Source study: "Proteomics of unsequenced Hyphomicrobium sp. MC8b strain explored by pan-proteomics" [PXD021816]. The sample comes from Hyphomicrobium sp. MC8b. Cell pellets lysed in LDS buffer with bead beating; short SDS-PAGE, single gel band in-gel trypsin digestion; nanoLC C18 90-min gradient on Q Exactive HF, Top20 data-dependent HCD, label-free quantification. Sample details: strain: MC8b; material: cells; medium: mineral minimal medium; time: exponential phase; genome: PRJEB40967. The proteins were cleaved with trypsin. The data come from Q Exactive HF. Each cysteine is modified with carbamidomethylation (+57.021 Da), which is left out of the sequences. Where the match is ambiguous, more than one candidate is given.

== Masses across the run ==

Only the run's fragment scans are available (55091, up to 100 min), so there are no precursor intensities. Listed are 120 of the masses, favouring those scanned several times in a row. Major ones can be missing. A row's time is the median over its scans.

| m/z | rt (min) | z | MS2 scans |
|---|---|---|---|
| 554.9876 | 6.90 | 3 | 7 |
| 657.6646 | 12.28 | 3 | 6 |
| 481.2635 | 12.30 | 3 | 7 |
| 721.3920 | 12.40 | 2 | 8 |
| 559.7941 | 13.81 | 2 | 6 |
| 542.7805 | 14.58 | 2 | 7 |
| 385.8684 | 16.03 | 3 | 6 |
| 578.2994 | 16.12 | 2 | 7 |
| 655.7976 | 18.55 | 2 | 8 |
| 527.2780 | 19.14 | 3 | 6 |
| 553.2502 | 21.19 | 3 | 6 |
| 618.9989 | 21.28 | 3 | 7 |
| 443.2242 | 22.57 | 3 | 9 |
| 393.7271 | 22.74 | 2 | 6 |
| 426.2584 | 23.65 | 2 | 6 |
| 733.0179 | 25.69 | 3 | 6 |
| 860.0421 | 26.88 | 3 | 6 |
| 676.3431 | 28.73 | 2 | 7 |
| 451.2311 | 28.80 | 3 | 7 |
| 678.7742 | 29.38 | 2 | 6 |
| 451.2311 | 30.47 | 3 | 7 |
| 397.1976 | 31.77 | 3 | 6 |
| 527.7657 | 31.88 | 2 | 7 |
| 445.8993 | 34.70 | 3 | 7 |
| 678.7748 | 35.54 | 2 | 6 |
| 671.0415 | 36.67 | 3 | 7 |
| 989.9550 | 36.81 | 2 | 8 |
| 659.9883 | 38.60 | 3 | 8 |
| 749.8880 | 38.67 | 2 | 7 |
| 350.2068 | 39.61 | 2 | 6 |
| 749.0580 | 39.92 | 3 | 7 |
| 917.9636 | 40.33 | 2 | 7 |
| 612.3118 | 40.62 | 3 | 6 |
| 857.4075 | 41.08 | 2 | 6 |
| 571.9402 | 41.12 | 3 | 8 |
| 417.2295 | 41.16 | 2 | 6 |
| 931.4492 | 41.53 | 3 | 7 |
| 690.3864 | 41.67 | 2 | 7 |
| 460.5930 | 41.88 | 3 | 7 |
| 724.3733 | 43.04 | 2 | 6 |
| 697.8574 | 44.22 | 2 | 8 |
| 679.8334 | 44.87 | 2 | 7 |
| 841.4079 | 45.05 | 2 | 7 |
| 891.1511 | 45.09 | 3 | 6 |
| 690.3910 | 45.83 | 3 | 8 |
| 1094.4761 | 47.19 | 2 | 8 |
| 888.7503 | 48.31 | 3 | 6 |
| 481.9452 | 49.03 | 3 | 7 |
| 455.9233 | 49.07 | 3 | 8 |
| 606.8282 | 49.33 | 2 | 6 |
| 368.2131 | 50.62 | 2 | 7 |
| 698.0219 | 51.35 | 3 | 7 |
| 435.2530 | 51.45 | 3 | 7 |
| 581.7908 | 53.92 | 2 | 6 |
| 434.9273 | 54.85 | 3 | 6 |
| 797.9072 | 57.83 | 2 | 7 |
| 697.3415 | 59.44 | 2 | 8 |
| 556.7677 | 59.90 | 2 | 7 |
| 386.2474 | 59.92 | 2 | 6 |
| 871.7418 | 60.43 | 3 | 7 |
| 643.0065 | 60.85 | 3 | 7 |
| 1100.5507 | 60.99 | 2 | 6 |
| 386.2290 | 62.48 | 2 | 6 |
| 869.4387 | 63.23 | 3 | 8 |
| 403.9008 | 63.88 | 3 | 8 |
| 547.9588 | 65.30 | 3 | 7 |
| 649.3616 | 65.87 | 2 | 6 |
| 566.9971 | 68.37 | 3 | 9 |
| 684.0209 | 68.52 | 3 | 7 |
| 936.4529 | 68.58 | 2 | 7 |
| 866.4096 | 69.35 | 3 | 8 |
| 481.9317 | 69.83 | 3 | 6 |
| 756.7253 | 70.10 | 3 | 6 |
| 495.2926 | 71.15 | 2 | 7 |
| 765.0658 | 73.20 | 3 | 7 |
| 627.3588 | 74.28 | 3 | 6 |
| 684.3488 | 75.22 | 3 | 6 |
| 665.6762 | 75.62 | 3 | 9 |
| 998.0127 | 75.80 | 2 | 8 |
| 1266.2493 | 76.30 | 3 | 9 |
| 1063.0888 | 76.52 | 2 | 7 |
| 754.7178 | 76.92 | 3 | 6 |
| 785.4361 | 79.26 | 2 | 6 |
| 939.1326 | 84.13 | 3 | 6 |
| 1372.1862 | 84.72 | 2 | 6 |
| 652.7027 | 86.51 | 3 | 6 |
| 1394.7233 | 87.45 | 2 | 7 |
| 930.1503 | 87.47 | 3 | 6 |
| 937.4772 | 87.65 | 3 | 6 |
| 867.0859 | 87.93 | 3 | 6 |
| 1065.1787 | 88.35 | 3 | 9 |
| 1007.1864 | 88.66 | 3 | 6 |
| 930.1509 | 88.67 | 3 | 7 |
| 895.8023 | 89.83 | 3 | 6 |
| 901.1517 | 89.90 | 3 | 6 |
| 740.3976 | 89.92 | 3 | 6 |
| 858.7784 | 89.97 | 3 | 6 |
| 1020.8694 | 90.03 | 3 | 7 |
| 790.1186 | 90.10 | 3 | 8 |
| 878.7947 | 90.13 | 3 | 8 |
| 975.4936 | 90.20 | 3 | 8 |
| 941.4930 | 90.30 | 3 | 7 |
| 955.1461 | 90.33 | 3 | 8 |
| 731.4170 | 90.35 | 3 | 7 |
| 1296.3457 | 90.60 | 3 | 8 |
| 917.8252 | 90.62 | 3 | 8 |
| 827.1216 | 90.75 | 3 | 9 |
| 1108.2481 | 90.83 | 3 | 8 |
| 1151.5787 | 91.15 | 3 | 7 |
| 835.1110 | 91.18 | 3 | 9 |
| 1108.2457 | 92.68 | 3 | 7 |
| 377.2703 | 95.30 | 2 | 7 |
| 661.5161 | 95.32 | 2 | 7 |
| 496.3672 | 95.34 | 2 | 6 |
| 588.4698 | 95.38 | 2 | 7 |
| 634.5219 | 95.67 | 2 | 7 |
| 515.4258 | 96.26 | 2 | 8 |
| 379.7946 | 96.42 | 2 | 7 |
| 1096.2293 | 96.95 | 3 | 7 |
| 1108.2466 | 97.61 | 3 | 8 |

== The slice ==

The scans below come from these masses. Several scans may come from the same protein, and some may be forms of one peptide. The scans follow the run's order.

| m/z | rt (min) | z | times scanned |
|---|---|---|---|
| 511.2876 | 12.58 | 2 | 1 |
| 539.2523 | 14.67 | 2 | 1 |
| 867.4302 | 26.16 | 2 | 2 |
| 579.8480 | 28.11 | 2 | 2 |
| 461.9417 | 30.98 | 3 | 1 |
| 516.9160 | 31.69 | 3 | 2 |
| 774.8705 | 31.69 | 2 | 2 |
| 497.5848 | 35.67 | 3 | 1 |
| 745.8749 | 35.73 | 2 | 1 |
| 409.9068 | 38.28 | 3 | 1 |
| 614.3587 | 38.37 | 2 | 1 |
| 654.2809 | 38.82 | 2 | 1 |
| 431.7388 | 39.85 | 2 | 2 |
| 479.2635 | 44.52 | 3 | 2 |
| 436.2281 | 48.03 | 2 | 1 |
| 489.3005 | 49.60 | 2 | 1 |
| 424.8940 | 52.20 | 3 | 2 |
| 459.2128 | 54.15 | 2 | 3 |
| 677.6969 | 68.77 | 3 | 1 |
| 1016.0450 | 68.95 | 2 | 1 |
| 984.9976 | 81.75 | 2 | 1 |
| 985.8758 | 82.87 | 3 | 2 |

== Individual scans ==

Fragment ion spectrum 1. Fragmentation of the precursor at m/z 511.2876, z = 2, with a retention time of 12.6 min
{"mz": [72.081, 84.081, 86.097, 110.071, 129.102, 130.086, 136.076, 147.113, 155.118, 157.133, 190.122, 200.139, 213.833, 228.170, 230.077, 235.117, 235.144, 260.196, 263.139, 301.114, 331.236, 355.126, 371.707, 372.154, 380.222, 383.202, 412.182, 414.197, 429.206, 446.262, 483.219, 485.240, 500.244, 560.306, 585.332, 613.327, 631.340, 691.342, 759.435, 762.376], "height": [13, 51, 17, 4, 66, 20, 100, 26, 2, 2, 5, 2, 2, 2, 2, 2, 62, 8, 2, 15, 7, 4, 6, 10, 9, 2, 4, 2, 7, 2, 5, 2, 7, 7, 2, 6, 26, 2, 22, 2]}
Suggested sequence: YVKANDALK (0.99)
Peaks accounted for:
- 72.081: imm. V
- 84.081: imm. K-NH3
- 86.097: imm. L/I
- 129.102: y1-H2O
- 130.086: y1-NH3
- 136.076: imm. Y
- 147.113: y1
- 200.139: internal KA
- 228.170: internal VK
- 230.077: internal ND
- 235.144: a2
- 260.196: y2
- 263.139: b2
- 301.114: internal AND
- 331.236: y3
- 371.707: y7-NH3 2+
- 372.154: internal ANDA
- 380.222: y7 2+
- 414.197: internal NDAL
- 429.206: internal KAND
- 446.262: y4
- 560.306: y5
- 613.327: y6-H2O
- 631.340: y6
- 691.342: b6
- 759.435: y7
- 762.376: b7

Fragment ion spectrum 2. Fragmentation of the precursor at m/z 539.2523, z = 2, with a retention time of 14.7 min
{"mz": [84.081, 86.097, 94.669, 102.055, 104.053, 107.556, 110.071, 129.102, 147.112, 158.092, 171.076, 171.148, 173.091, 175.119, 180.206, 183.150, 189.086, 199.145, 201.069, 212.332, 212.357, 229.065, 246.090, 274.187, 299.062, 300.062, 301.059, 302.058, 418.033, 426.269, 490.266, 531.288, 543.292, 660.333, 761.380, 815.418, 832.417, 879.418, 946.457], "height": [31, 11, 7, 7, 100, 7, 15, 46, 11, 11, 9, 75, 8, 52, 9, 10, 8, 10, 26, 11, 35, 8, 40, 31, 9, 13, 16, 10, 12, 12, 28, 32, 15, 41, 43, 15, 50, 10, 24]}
Suggested sequence: MNATEQEVR (0.99)
From: tRNA/rRNA methyltransferase SpoU (HYPDE_33613, N0BE44, Hyphomicrobium denitrificans)
Peaks accounted for:
- 102.055: imm. E
- 104.053: imm. M
- 158.092: y1-NH3
- 173.091: internal AT
- 175.119: y1
- 229.065: b2-NH3
- 246.090: b2
- 274.187: y2
- 531.288: y4
- 660.333: y5
- 761.380: y6
- 832.417: y7
- 946.457: y8

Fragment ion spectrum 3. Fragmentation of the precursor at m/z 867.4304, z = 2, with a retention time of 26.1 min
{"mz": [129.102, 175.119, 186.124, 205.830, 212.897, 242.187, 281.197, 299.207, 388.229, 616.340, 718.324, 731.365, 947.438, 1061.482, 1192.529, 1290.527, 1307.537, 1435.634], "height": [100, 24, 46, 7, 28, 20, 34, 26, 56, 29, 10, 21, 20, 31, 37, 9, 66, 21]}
Suggested sequence: GKLKDMNTDDLDAAAR (0.50) / GKLKDMNTDDIDAAAR (0.50)
Mass alone cannot separate the I and L versions.
From: Large ribosomal subunit protein uL11 (rplK, A0A1I7NCY0, Hyphomicrobium facile)
Peaks accounted for (top candidate):
- 175.119: y1
- 186.124: b2
- 242.187: internal KL
- 281.197: b3-H2O
- 299.207: b3
- 388.229: y4
- 616.340: y6
- 718.324: y13 2+
- 731.365: y7
- 947.438: y9
- 1061.482: y10
- 1192.529: y11
- 1290.527: y12-NH3
- 1307.537: y12
- 1435.634: y13

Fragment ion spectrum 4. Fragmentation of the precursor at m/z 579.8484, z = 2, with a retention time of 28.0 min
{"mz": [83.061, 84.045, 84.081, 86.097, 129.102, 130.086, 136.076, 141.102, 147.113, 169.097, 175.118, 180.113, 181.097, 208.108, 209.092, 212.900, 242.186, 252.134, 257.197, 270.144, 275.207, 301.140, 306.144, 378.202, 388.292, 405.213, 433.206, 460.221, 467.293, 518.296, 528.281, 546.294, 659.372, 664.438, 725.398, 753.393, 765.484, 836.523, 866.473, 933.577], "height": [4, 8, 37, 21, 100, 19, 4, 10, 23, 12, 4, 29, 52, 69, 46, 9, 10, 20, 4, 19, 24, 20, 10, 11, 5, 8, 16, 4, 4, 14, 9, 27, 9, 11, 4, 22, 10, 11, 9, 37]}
Suggested sequence: QPPATYLIKK (0.99)
From: Large ribosomal subunit protein uL11 (rplK, A0A1I7NCY0, Hyphomicrobium facile)
Peaks accounted for:
- 84.045: imm. Q-NH3
- 84.081: imm. K-NH3
- 86.097: imm. L/I
- 129.102: y1-H2O
- 130.086: y1-NH3
- 136.076: imm. Y
- 141.102: internal PA-CO
- 147.113: y1
- 169.097: internal PA
- 208.108: b2-H2O
- 209.092: b2-NH3
- 242.186: internal IK
- 252.134: internal PAT-H2O
- 257.197: y2-H2O
- 270.144: internal PAT
- 275.207: y2
- 306.144: b3-NH3
- 378.202: internal TYL
- 388.292: y3
- 433.206: internal PATY
- 467.293: y8 2+
- 546.294: internal PATYL
- 659.372: internal PATYLI
- 664.438: y5
- 753.393: b7-H2O
- 765.484: y6
- 836.523: y7
- 866.473: b8-H2O
- 933.577: y8

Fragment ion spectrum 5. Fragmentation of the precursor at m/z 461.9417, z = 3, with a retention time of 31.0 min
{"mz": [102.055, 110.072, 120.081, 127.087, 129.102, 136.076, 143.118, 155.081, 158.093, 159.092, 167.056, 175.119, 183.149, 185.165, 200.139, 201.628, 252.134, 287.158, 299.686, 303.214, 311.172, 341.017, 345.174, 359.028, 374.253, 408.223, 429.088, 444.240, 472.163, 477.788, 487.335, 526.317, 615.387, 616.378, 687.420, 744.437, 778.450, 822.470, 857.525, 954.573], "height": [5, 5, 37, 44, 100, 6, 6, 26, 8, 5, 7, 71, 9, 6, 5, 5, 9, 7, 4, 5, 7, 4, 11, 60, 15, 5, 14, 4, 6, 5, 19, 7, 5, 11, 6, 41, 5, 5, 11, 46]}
Suggested sequence: FKGPPIGAEIAKR (0.99)
From: Amino acid transporter (SAMN04488557_2707, A0A1I7NQ30, Hyphomicrobium facile)
Peaks accounted for:
- 102.055: imm. E
- 120.081: imm. F
- 127.087: internal GP-CO
- 155.081: internal GP
- 158.093: y1-NH3
- 175.119: y1
- 200.139: internal AK
- 252.134: internal GPP
- 299.686: y5-H2O 2+
- 303.214: y2
- 374.253: y3
- 477.788: y9 2+
- 487.335: y4
- 526.317: y10 2+
- 616.378: y5
- 687.420: y6
- 744.437: y7
- 857.525: y8
- 954.573: y9

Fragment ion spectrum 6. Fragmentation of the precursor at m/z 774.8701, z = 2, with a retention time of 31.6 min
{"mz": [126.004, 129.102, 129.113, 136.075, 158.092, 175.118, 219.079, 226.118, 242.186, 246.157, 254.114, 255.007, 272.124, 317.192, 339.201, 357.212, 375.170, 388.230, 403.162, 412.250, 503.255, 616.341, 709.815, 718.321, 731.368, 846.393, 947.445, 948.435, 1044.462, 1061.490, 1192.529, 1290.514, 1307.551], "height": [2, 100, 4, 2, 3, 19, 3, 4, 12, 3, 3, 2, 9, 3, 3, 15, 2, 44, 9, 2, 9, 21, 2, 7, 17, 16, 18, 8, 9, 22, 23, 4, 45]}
Suggested sequence: LKDMNTDDLDAAAR (0.50) / LKDMNTDDIDAAAR (0.50)
Mass alone cannot separate the I and L versions.
From: Large ribosomal subunit protein uL11 (rplK, A0A1I7NCY0, Hyphomicrobium facile)
Peaks accounted for (top candidate):
- 129.113: imm. R
- 158.092: y1-NH3
- 175.118: y1
- 242.186: b2
- 246.157: y2
- 317.192: y3
- 339.201: b3-H2O
- 357.212: b3
- 375.170: internal KDM
- 388.230: y4
- 503.255: y5
- 616.341: y6
- 709.815: y13-NH3 2+
- 718.321: y13 2+
- 731.368: y7
- 846.393: y8
- 947.445: y9
- 1044.462: y10-NH3
- 1061.490: y10
- 1192.529: y11
- 1290.514: y12-NH3
- 1307.551: y12

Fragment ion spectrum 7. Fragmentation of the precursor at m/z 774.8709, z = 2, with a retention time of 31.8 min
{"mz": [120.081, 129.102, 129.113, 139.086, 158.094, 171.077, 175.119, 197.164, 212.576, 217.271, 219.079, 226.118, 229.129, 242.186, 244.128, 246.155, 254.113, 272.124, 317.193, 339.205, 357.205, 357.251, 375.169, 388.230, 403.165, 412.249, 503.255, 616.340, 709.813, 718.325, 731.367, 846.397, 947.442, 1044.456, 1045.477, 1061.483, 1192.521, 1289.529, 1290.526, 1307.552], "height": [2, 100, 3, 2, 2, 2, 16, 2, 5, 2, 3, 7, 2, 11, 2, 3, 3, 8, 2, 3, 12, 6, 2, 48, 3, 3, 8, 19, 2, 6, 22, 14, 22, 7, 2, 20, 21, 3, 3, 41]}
Suggested sequence: LKDMNTDDLDAAAR (0.50) / LKDMNTDDIDAAAR (0.50)
Mass alone cannot separate the I and L versions.
From: Large ribosomal subunit protein uL11 (rplK, A0A1I7NCY0, Hyphomicrobium facile)
Peaks accounted for (top candidate):
- 129.113: imm. R
- 158.094: y1-NH3
- 175.119: y1
- 229.129: y2-NH3
- 242.186: b2
- 244.128: internal KD
- 246.155: y2
- 317.193: y3
- 339.205: b3-H2O
- 375.169: internal KDM
- 388.230: y4
- 503.255: y5
- 616.340: y6
- 709.813: y13-NH3 2+
- 718.325: y13 2+
- 731.367: y7
- 846.397: y8
- 947.442: y9
- 1044.456: y10-NH3
- 1061.483: y10
- 1192.521: y11
- 1289.529: y12-H2O
- 1290.526: y12-NH3
- 1307.552: y12

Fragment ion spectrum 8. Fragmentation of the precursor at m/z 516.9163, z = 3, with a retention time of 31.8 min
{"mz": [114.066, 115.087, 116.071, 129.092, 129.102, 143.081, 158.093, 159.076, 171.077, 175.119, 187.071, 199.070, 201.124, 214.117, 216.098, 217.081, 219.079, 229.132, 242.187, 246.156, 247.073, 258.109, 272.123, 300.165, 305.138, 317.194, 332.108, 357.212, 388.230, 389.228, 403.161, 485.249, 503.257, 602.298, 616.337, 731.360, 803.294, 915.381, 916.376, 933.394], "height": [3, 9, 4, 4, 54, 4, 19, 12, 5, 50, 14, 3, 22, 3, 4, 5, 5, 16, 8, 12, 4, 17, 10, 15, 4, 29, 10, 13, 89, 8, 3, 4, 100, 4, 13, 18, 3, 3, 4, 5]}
Suggested sequence: LKDMNTDDLDAAAR (0.50) / LKDMNTDDIDAAAR (0.50)
Mass alone cannot separate the I and L versions.
From: Large ribosomal subunit protein uL11 (rplK, A0A1I7NCY0, Hyphomicrobium facile)
Peaks accounted for (top candidate):
- 115.087: internal AA-CO
- 143.081: internal AA
- 158.093: y1-NH3
- 159.076: internal DA-CO
- 175.119: y1
- 187.071: internal DA
- 199.070: internal TD-H2O
- 214.117: internal AAA
- 216.098: internal NT
- 217.081: internal TD
- 219.079: internal DM-CO
- 229.132: y2-NH3
- 242.187: b2
- 246.156: y2
- 247.073: internal DM
- 258.109: internal DAA
- 300.165: y3-NH3
- 317.194: y3
- 332.108: internal TDD
- 357.212: b3
- 388.230: y4
- 485.249: y5-H2O
- 503.257: y5
- 602.298: b5
- 616.337: y6
- 731.360: y7
- 915.381: b8-H2O
- 916.376: b8-NH3
- 933.394: b8

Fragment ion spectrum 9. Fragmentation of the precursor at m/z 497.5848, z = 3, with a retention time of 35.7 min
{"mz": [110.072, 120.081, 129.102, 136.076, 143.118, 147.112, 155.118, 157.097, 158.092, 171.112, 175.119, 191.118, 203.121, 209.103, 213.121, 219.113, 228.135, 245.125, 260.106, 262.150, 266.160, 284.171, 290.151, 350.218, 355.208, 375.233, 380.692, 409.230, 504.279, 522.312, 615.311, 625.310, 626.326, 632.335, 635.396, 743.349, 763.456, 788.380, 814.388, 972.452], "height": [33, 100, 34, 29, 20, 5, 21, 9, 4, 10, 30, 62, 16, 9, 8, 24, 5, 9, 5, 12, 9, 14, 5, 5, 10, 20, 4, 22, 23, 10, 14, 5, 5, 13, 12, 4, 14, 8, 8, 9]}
Suggested sequence: VLHSMGYAQELSR (0.99)
From: Amino acid transporter (SAMN04488557_2707, A0A1I7NQ30, Hyphomicrobium facile)
Peaks accounted for:
- 110.072: imm. H
- 136.076: imm. Y
- 158.092: y1-NH3
- 175.119: y1
- 245.125: y2-NH3
- 262.150: y2
- 350.218: b3
- 375.233: y3
- 504.279: y4
- 625.310: b6
- 632.335: y5
- 788.380: b7

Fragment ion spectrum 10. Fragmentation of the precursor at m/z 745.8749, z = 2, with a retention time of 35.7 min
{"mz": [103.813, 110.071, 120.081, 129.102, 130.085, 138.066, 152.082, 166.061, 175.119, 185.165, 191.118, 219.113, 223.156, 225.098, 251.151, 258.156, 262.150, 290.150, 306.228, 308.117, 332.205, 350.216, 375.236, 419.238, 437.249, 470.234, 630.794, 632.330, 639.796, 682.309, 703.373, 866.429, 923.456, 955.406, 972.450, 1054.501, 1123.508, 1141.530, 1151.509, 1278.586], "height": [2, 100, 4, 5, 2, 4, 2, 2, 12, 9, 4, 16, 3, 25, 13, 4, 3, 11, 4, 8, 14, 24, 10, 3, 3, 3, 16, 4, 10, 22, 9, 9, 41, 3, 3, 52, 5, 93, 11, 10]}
Same neutral mass as scan 9, in a different charge state and at about the same time. Recurring here: scan 9's b3, y1, y2, y3 and y5.
Suggested sequence: VLHSMGYAQELSR (0.99)
From: Amino acid transporter (SAMN04488557_2707, A0A1I7NQ30, Hyphomicrobium facile)
Peaks accounted for:
- 110.071: imm. H
- 175.119: y1
- 185.165: a2
- 223.156: internal LH-CO
- 225.098: internal HS
- 251.151: internal LH
- 262.150: y2
- 332.205: b3-H2O
- 350.216: b3
- 375.236: y3
- 419.238: b4-H2O
- 437.249: b4
- 630.794: y11-H2O 2+
- 632.330: y5
- 639.796: y11 2+
- 703.373: y6
- 866.429: y7
- 923.456: y8
- 1054.501: y9
- 1123.508: y10-H2O
- 1141.530: y10
- 1278.586: y11

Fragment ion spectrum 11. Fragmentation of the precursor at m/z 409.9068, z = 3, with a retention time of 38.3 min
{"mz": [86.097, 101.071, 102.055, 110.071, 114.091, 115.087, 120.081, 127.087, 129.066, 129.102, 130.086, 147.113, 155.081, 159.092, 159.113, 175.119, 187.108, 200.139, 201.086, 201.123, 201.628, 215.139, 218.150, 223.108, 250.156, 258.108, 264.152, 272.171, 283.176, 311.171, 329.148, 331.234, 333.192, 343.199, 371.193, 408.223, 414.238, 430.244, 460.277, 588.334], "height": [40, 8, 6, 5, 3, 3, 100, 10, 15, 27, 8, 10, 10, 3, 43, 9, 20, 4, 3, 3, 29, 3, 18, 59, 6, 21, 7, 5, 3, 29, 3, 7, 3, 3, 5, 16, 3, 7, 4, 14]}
Compared with scan 5, this peptide measures about 156.10 Da lighter. Shifted by that mass: that scan's y2 to 147.113 (y1 here), y3 to 218.150 (y2 here), y4 to 331.234 (y3 here), y5 to 460.277 (y4 here), y7 to 588.334 (y6 here).
Suggested sequence: FKGPPIGAEIAK (0.99)
From: Amino acid transporter (SAMN04488557_2707, A0A1I7NQ30, Hyphomicrobium facile)
Peaks accounted for:
- 86.097: imm. L/I
- 102.055: imm. E
- 120.081: imm. F
- 129.102: y1-H2O
- 130.086: y1-NH3
- 147.113: y1
- 200.139: y2-H2O
- 201.123: y2-NH3
- 218.150: y2
- 258.108: internal GAE
- 264.152: b5 2+
- 283.176: internal KGP
- 331.234: y3
- 333.192: b3
- 371.193: internal IGAE
- 430.244: b4
- 460.277: y4
- 588.334: y6

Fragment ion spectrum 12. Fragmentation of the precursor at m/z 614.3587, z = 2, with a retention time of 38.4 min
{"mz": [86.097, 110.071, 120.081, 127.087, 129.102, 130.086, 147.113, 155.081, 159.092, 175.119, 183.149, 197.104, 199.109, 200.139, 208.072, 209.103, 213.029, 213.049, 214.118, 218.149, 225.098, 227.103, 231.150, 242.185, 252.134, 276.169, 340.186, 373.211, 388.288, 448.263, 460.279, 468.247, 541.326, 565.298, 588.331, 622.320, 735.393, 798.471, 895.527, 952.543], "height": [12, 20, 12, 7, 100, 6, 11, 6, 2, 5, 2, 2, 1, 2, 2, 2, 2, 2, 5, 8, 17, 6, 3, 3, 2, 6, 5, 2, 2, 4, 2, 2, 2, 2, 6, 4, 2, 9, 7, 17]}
The same neutral mass as scan 11, in a different charge state and at about the same time. Recurring here: scan 11's y1, y2, y4 and y6.
Suggested sequence: FKGPPIGAEIAK (0.99)
From: Amino acid transporter (SAMN04488557_2707, A0A1I7NQ30, Hyphomicrobium facile)
Peaks accounted for:
- 86.097: imm. L/I
- 120.081: imm. F
- 129.102: y1-H2O
- 130.086: y1-NH3
- 147.113: y1
- 200.139: y2-H2O
- 218.149: y2
- 252.134: internal GPP
- 276.169: b2
- 448.263: y9 2+
- 460.279: y4
- 468.247: internal PIGAE
- 565.298: internal PPIGAE
- 588.331: y6
- 798.471: y8
- 895.527: y9
- 952.543: y10

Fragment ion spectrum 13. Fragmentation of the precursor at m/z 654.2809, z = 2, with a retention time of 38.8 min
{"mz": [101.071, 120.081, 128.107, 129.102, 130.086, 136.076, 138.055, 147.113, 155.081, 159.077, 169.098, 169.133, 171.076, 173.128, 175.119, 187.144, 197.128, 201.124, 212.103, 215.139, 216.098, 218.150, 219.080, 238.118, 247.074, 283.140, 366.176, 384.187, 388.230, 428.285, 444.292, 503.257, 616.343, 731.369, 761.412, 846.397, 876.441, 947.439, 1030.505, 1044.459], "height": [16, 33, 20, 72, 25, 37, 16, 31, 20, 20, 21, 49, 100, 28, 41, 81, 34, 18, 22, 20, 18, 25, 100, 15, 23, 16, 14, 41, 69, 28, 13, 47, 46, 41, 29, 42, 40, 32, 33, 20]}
Suggested sequence: DMNTDDLDAAAR (0.50) / DMNTDDIDAAAR (0.50)
Mass alone cannot separate the I and L versions.
From: Large ribosomal subunit protein uL11 (rplK, A0A1I7NCY0, Hyphomicrobium facile)
Peaks accounted for (top candidate):
- 175.119: y1
- 219.080: a2
- 247.074: b2
- 388.230: y4
- 503.257: y5
- 616.343: y6
- 731.369: y7
- 846.397: y8
- 947.439: y9
- 1044.459: y10-NH3

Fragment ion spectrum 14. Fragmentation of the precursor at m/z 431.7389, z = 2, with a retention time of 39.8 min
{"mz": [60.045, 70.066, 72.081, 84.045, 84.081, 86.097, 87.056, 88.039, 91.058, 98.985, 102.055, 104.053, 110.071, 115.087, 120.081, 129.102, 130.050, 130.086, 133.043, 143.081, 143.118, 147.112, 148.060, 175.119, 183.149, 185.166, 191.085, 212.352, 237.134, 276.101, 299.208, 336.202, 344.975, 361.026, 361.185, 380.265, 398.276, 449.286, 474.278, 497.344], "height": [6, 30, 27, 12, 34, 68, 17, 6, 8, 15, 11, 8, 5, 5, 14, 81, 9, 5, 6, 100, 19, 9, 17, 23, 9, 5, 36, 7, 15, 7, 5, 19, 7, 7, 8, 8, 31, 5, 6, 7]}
Suggested sequence: SMGLKVVE (0.80)
From: Large ribosomal subunit protein uL11 (rplK, A0A1I7NCY0, Hyphomicrobium facile), if the peptide is right
Peaks accounted for:
- 60.045: a1
- 72.081: imm. V
- 84.045: imm. E-H2O
- 84.081: imm. K-NH3
- 86.097: imm. L/I
- 102.055: imm. E
- 104.053: imm. M
- 130.050: y1-H2O
- 148.060: y1
- 191.085: a2
- 276.101: b3
- 299.208: internal GLK
- 398.276: internal GLKV

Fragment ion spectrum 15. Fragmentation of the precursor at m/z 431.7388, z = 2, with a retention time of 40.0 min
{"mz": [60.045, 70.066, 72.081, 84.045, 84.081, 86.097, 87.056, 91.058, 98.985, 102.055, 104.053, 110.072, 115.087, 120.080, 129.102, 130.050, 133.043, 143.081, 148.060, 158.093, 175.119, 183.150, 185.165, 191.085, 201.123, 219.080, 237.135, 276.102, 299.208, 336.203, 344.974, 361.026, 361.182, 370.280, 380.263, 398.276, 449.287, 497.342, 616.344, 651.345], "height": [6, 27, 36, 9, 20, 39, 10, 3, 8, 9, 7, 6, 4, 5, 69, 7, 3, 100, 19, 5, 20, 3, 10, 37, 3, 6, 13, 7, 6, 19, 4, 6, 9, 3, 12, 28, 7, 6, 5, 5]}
Suggested sequence: SMGLKVVE (0.95)
From: Large ribosomal subunit protein uL11 (rplK, A0A1I7NCY0, Hyphomicrobium facile)
Peaks accounted for:
- 60.045: a1
- 72.081: imm. V
- 84.045: imm. E-H2O
- 84.081: imm. K-NH3
- 86.097: imm. L/I
- 102.055: imm. E
- 104.053: imm. M
- 130.050: y1-H2O
- 148.060: y1
- 191.085: a2
- 219.080: b2
- 276.102: b3
- 299.208: internal GLK
- 398.276: internal GLKV
- 616.344: b6

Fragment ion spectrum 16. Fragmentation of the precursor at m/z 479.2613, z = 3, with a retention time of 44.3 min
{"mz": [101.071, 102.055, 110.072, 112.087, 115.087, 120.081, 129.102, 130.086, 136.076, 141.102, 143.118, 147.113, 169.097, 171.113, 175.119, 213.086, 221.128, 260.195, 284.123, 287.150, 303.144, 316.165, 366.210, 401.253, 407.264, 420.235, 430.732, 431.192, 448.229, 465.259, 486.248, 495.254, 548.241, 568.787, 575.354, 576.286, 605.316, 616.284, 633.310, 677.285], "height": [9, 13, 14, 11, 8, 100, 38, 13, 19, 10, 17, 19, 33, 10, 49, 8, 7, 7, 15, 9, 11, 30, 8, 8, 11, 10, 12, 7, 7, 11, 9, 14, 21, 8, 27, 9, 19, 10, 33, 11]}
Suggested sequence: YRGAQGLDPAFIK (0.99)
From: Microcin C transport system permease protein (SAMN04488557_0465, A0A1I7MVJ1, Hyphomicrobium facile)
Peaks accounted for:
- 101.071: imm. Q
- 112.087: imm. R-NH3
- 120.081: imm. F
- 129.102: y1-H2O
- 130.086: y1-NH3
- 136.076: imm. Y
- 147.113: y1
- 260.195: y2
- 284.123: internal DPA
- 303.144: b2-NH3
- 316.165: internal PAF
- 407.264: y3
- 420.235: a4
- 431.192: internal DPAF
- 448.229: b4
- 575.354: y5
- 576.286: b5
- 605.316: a6
- 616.284: b6-NH3
- 633.310: b6

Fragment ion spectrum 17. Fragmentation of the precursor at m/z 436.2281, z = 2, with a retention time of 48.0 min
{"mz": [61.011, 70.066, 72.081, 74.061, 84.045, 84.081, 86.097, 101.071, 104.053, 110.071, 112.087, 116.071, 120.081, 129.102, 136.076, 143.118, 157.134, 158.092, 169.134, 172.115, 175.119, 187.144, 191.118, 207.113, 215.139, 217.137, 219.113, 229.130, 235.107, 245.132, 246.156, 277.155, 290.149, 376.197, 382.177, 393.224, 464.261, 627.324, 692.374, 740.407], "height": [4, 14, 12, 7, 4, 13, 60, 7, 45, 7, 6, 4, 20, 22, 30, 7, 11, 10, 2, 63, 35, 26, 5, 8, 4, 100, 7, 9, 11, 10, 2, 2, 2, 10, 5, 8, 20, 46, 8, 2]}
Suggested sequence: M[+15.9949]IFAFAR (0.80)
Peaks accounted for:
- 86.097: imm. L/I
- 104.053: imm. M
- 112.087: imm. R-NH3
- 120.081: imm. F
- 158.092: y1-NH3
- 175.119: y1
- 229.130: y2-NH3
- 246.156: y2
- 290.149: internal AFA
- 376.197: y3-NH3
- 393.224: y3
- 464.261: y4

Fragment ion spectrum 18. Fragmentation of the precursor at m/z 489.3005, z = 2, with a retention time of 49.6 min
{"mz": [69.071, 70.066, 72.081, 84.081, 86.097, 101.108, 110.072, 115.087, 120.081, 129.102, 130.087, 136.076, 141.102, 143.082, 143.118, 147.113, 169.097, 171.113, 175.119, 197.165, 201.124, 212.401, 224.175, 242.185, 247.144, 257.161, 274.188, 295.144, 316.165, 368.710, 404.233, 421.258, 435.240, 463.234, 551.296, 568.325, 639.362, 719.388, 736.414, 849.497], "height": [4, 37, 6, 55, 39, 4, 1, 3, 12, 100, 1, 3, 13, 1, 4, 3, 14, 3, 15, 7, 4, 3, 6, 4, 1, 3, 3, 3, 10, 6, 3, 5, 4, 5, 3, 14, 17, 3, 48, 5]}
Suggested sequence: KLPAFFVR (0.99)
From: Orotate phosphoribosyltransferase (pyrE, A0A1I7MV84, Hyphomicrobium facile)
Peaks accounted for:
- 70.066: imm. P
- 72.081: imm. V
- 84.081: imm. K-NH3
- 86.097: imm. L/I
- 101.108: a1
- 120.081: imm. F
- 141.102: internal PA-CO
- 169.097: internal PA
- 175.119: y1
- 224.175: b2-H2O
- 242.185: b2
- 247.144: internal FV
- 257.161: y2-NH3
- 274.188: y2
- 295.144: internal FF
- 316.165: internal PAF
- 368.710: y6 2+
- 404.233: y3-NH3
- 421.258: y3
- 463.234: internal PAFF
- 551.296: y4-NH3
- 568.325: y4
- 639.362: y5
- 719.388: y6-NH3
- 736.414: y6
- 849.497: y7

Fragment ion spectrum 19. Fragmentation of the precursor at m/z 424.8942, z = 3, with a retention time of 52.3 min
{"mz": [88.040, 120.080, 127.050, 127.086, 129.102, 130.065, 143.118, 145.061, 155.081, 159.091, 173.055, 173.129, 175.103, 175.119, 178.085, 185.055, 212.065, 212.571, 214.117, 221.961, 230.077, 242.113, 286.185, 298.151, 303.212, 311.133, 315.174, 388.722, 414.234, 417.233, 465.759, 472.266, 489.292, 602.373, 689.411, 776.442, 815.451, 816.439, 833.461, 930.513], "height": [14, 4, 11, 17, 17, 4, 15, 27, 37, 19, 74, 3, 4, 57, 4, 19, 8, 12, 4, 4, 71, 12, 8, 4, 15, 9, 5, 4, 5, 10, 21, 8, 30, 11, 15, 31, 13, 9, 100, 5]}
Suggested sequence: unassigned

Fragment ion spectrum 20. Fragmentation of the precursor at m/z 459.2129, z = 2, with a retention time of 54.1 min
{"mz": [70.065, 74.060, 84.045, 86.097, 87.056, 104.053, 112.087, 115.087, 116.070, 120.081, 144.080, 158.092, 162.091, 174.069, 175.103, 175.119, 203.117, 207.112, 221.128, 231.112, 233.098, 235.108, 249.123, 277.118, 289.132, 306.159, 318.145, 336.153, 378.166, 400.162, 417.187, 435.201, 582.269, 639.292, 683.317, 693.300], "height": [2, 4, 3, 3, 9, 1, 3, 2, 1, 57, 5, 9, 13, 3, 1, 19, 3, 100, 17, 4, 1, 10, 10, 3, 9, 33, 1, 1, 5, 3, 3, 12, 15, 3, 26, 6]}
Suggested sequence: SFTFEMR (0.99)
From: Large ribosomal subunit protein uL11 (rplK, A0A1I7NCY0, Hyphomicrobium facile)
Peaks accounted for:
- 74.060: imm. T
- 84.045: imm. E-H2O
- 104.053: imm. M
- 112.087: imm. R-NH3
- 120.081: imm. F
- 158.092: y1-NH3
- 175.119: y1
- 207.112: a2
- 221.128: internal FT-CO
- 231.112: internal FT-H2O
- 235.108: b2
- 249.123: internal FT
- 277.118: internal FE
- 289.132: y2-NH3
- 306.159: y2
- 318.145: b3-H2O
- 336.153: b3
- 378.166: internal TFE
- 417.187: y3-H2O
- 435.201: y3
- 582.269: y4
- 683.317: y5

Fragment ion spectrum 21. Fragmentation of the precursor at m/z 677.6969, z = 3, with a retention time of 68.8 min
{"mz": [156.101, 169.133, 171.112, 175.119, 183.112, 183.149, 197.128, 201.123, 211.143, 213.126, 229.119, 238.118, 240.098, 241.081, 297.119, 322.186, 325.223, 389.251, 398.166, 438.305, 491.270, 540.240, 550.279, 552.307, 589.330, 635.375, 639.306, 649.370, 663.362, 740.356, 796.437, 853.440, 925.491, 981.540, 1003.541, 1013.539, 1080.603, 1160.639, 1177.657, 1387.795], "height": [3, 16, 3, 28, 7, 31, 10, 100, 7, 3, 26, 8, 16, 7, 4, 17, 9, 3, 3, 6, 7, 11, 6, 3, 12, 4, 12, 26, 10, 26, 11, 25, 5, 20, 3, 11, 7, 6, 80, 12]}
Suggested sequence: DLEQGTPIPVKITVYSDR (0.99)
From: Large ribosomal subunit protein uL11 (rplK, A0A1I7NCY0, Hyphomicrobium facile)
Peaks accounted for:
- 169.133: internal PV-CO
- 175.119: y1
- 183.149: internal PI-CO
- 197.128: internal PV
- 201.123: a2
- 211.143: internal PI
- 229.119: b2
- 325.223: internal PVK
- 438.305: internal IPVK
- 491.270: y8 2+
- 540.240: y4
- 589.330: y10 2+
- 639.306: y5
- 740.356: y6
- 853.440: y7
- 981.540: y8
- 1080.603: y9
- 1160.639: b11-H2O
- 1177.657: y10
- 1387.795: y12

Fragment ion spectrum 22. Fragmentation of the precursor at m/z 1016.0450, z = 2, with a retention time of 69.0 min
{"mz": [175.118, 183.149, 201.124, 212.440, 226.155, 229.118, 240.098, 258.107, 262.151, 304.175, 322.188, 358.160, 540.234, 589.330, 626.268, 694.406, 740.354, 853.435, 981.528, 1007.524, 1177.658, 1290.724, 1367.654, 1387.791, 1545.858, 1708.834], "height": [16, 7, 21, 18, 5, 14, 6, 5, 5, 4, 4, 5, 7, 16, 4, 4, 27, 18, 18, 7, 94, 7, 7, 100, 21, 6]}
The same neutral mass as scan 21, in a different charge state and at about the same time. Shared peaks include scan 21's y1, y4, y6, y7, y8, y10, y10 2+ and y12.
Suggested sequence: DLEQGTPIPVKITVYSDR (0.99)
From: Large ribosomal subunit protein uL11 (rplK, A0A1I7NCY0, Hyphomicrobium facile)
Peaks accounted for:
- 175.118: y1
- 201.124: a2
- 229.118: b2
- 240.098: internal EQ-H2O
- 258.107: internal EQ
- 358.160: b3
- 540.234: y4
- 589.330: y10 2+
- 626.268: b6-H2O
- 694.406: y12 2+
- 740.354: y6
- 853.435: y7
- 981.528: y8
- 1007.524: precursor-NH3 2+
- 1177.658: y10
- 1290.724: y11
- 1387.791: y12
- 1545.858: y14

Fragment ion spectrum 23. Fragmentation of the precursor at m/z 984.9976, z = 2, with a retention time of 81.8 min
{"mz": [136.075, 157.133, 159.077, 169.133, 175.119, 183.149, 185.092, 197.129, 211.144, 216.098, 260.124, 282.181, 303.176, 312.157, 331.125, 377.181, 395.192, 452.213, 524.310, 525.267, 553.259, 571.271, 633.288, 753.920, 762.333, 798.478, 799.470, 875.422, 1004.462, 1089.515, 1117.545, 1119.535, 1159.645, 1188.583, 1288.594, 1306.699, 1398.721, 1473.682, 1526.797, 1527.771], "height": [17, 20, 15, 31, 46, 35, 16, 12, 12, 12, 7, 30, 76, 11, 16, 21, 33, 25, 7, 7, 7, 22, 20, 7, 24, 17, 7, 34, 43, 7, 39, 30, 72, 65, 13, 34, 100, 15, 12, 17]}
Suggested sequence: unknown

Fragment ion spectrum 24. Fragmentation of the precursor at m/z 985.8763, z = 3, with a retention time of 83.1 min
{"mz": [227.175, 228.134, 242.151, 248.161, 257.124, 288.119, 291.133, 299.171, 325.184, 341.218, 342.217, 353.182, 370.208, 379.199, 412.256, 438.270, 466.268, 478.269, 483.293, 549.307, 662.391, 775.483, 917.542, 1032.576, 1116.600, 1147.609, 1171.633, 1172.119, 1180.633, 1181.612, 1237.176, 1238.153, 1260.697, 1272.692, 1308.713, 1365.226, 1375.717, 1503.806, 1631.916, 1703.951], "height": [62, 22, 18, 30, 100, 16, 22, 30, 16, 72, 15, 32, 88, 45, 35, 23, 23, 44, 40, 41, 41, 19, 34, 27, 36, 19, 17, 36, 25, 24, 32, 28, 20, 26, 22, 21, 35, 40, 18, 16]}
Suggested sequence: not identified

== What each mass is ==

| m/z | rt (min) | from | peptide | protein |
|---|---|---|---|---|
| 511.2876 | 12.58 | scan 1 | YVKANDALK | - |
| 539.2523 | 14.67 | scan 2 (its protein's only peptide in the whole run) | MNATEQEVR | tRNA/rRNA methyltransferase SpoU (N0BE44) (rests on one peptide) |
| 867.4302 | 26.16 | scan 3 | GKLKDMNTDDLDAAAR (I or L uncertain) | rplK |
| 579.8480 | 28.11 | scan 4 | QPPATYLIKK | rplK |
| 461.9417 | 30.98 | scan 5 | FKGPPIGAEIAKR | Amino acid transporter (A0A1I7NQ30) |
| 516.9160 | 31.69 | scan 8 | LKDMNTDDLDAAAR (I or L uncertain) | rplK |
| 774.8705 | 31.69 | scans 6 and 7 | LKDMNTDDLDAAAR (I or L uncertain) | rplK |
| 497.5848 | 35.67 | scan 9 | VLHSMGYAQELSR | Amino acid transporter (A0A1I7NQ30) |
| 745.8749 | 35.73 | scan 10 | VLHSMGYAQELSR | Amino acid transporter (A0A1I7NQ30) |
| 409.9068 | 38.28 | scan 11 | FKGPPIGAEIAK | Amino acid transporter (A0A1I7NQ30) |
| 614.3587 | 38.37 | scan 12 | FKGPPIGAEIAK | Amino acid transporter (A0A1I7NQ30) |
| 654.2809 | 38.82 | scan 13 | DMNTDDLDAAAR (I or L uncertain) | rplK |
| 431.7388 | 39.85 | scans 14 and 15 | SMGLKVVE | rplK |
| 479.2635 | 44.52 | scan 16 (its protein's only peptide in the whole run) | YRGAQGLDPAFIK | Microcin C transport system permease protein (A0A1I7MVJ1) (rests on one peptide) |
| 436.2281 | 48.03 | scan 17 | M[+15.9949]IFAFAR (uncertain) | - |
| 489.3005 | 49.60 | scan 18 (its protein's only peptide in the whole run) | KLPAFFVR | pyrE (rests on one peptide) |
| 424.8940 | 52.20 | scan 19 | unassigned | - |
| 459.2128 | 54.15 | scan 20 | SFTFEMR | rplK |
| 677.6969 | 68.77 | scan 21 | DLEQGTPIPVKITVYSDR | rplK |
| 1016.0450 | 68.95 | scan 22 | DLEQGTPIPVKITVYSDR | rplK |
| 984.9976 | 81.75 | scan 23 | unassigned | - |
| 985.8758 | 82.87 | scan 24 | unassigned | - |

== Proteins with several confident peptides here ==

- Scans 3, 4, 6, 7, 8, 13, 15, 20, 21 and 22: 7 peptides of Large ribosomal subunit protein uL11 (rplK, A0A1I7NCY0, Hyphomicrobium facile). These scans cover residues 48-82, 118-133 and 141-148 of its 148 residues. Scan 14 may belong here too.
- Scans 5, 9, 10, 11 and 12: 3 peptides of Amino acid transporter (SAMN04488557_2707, A0A1I7NQ30, Hyphomicrobium facile). These scans cover residues 9-21 and 501-513 of its 528 residues.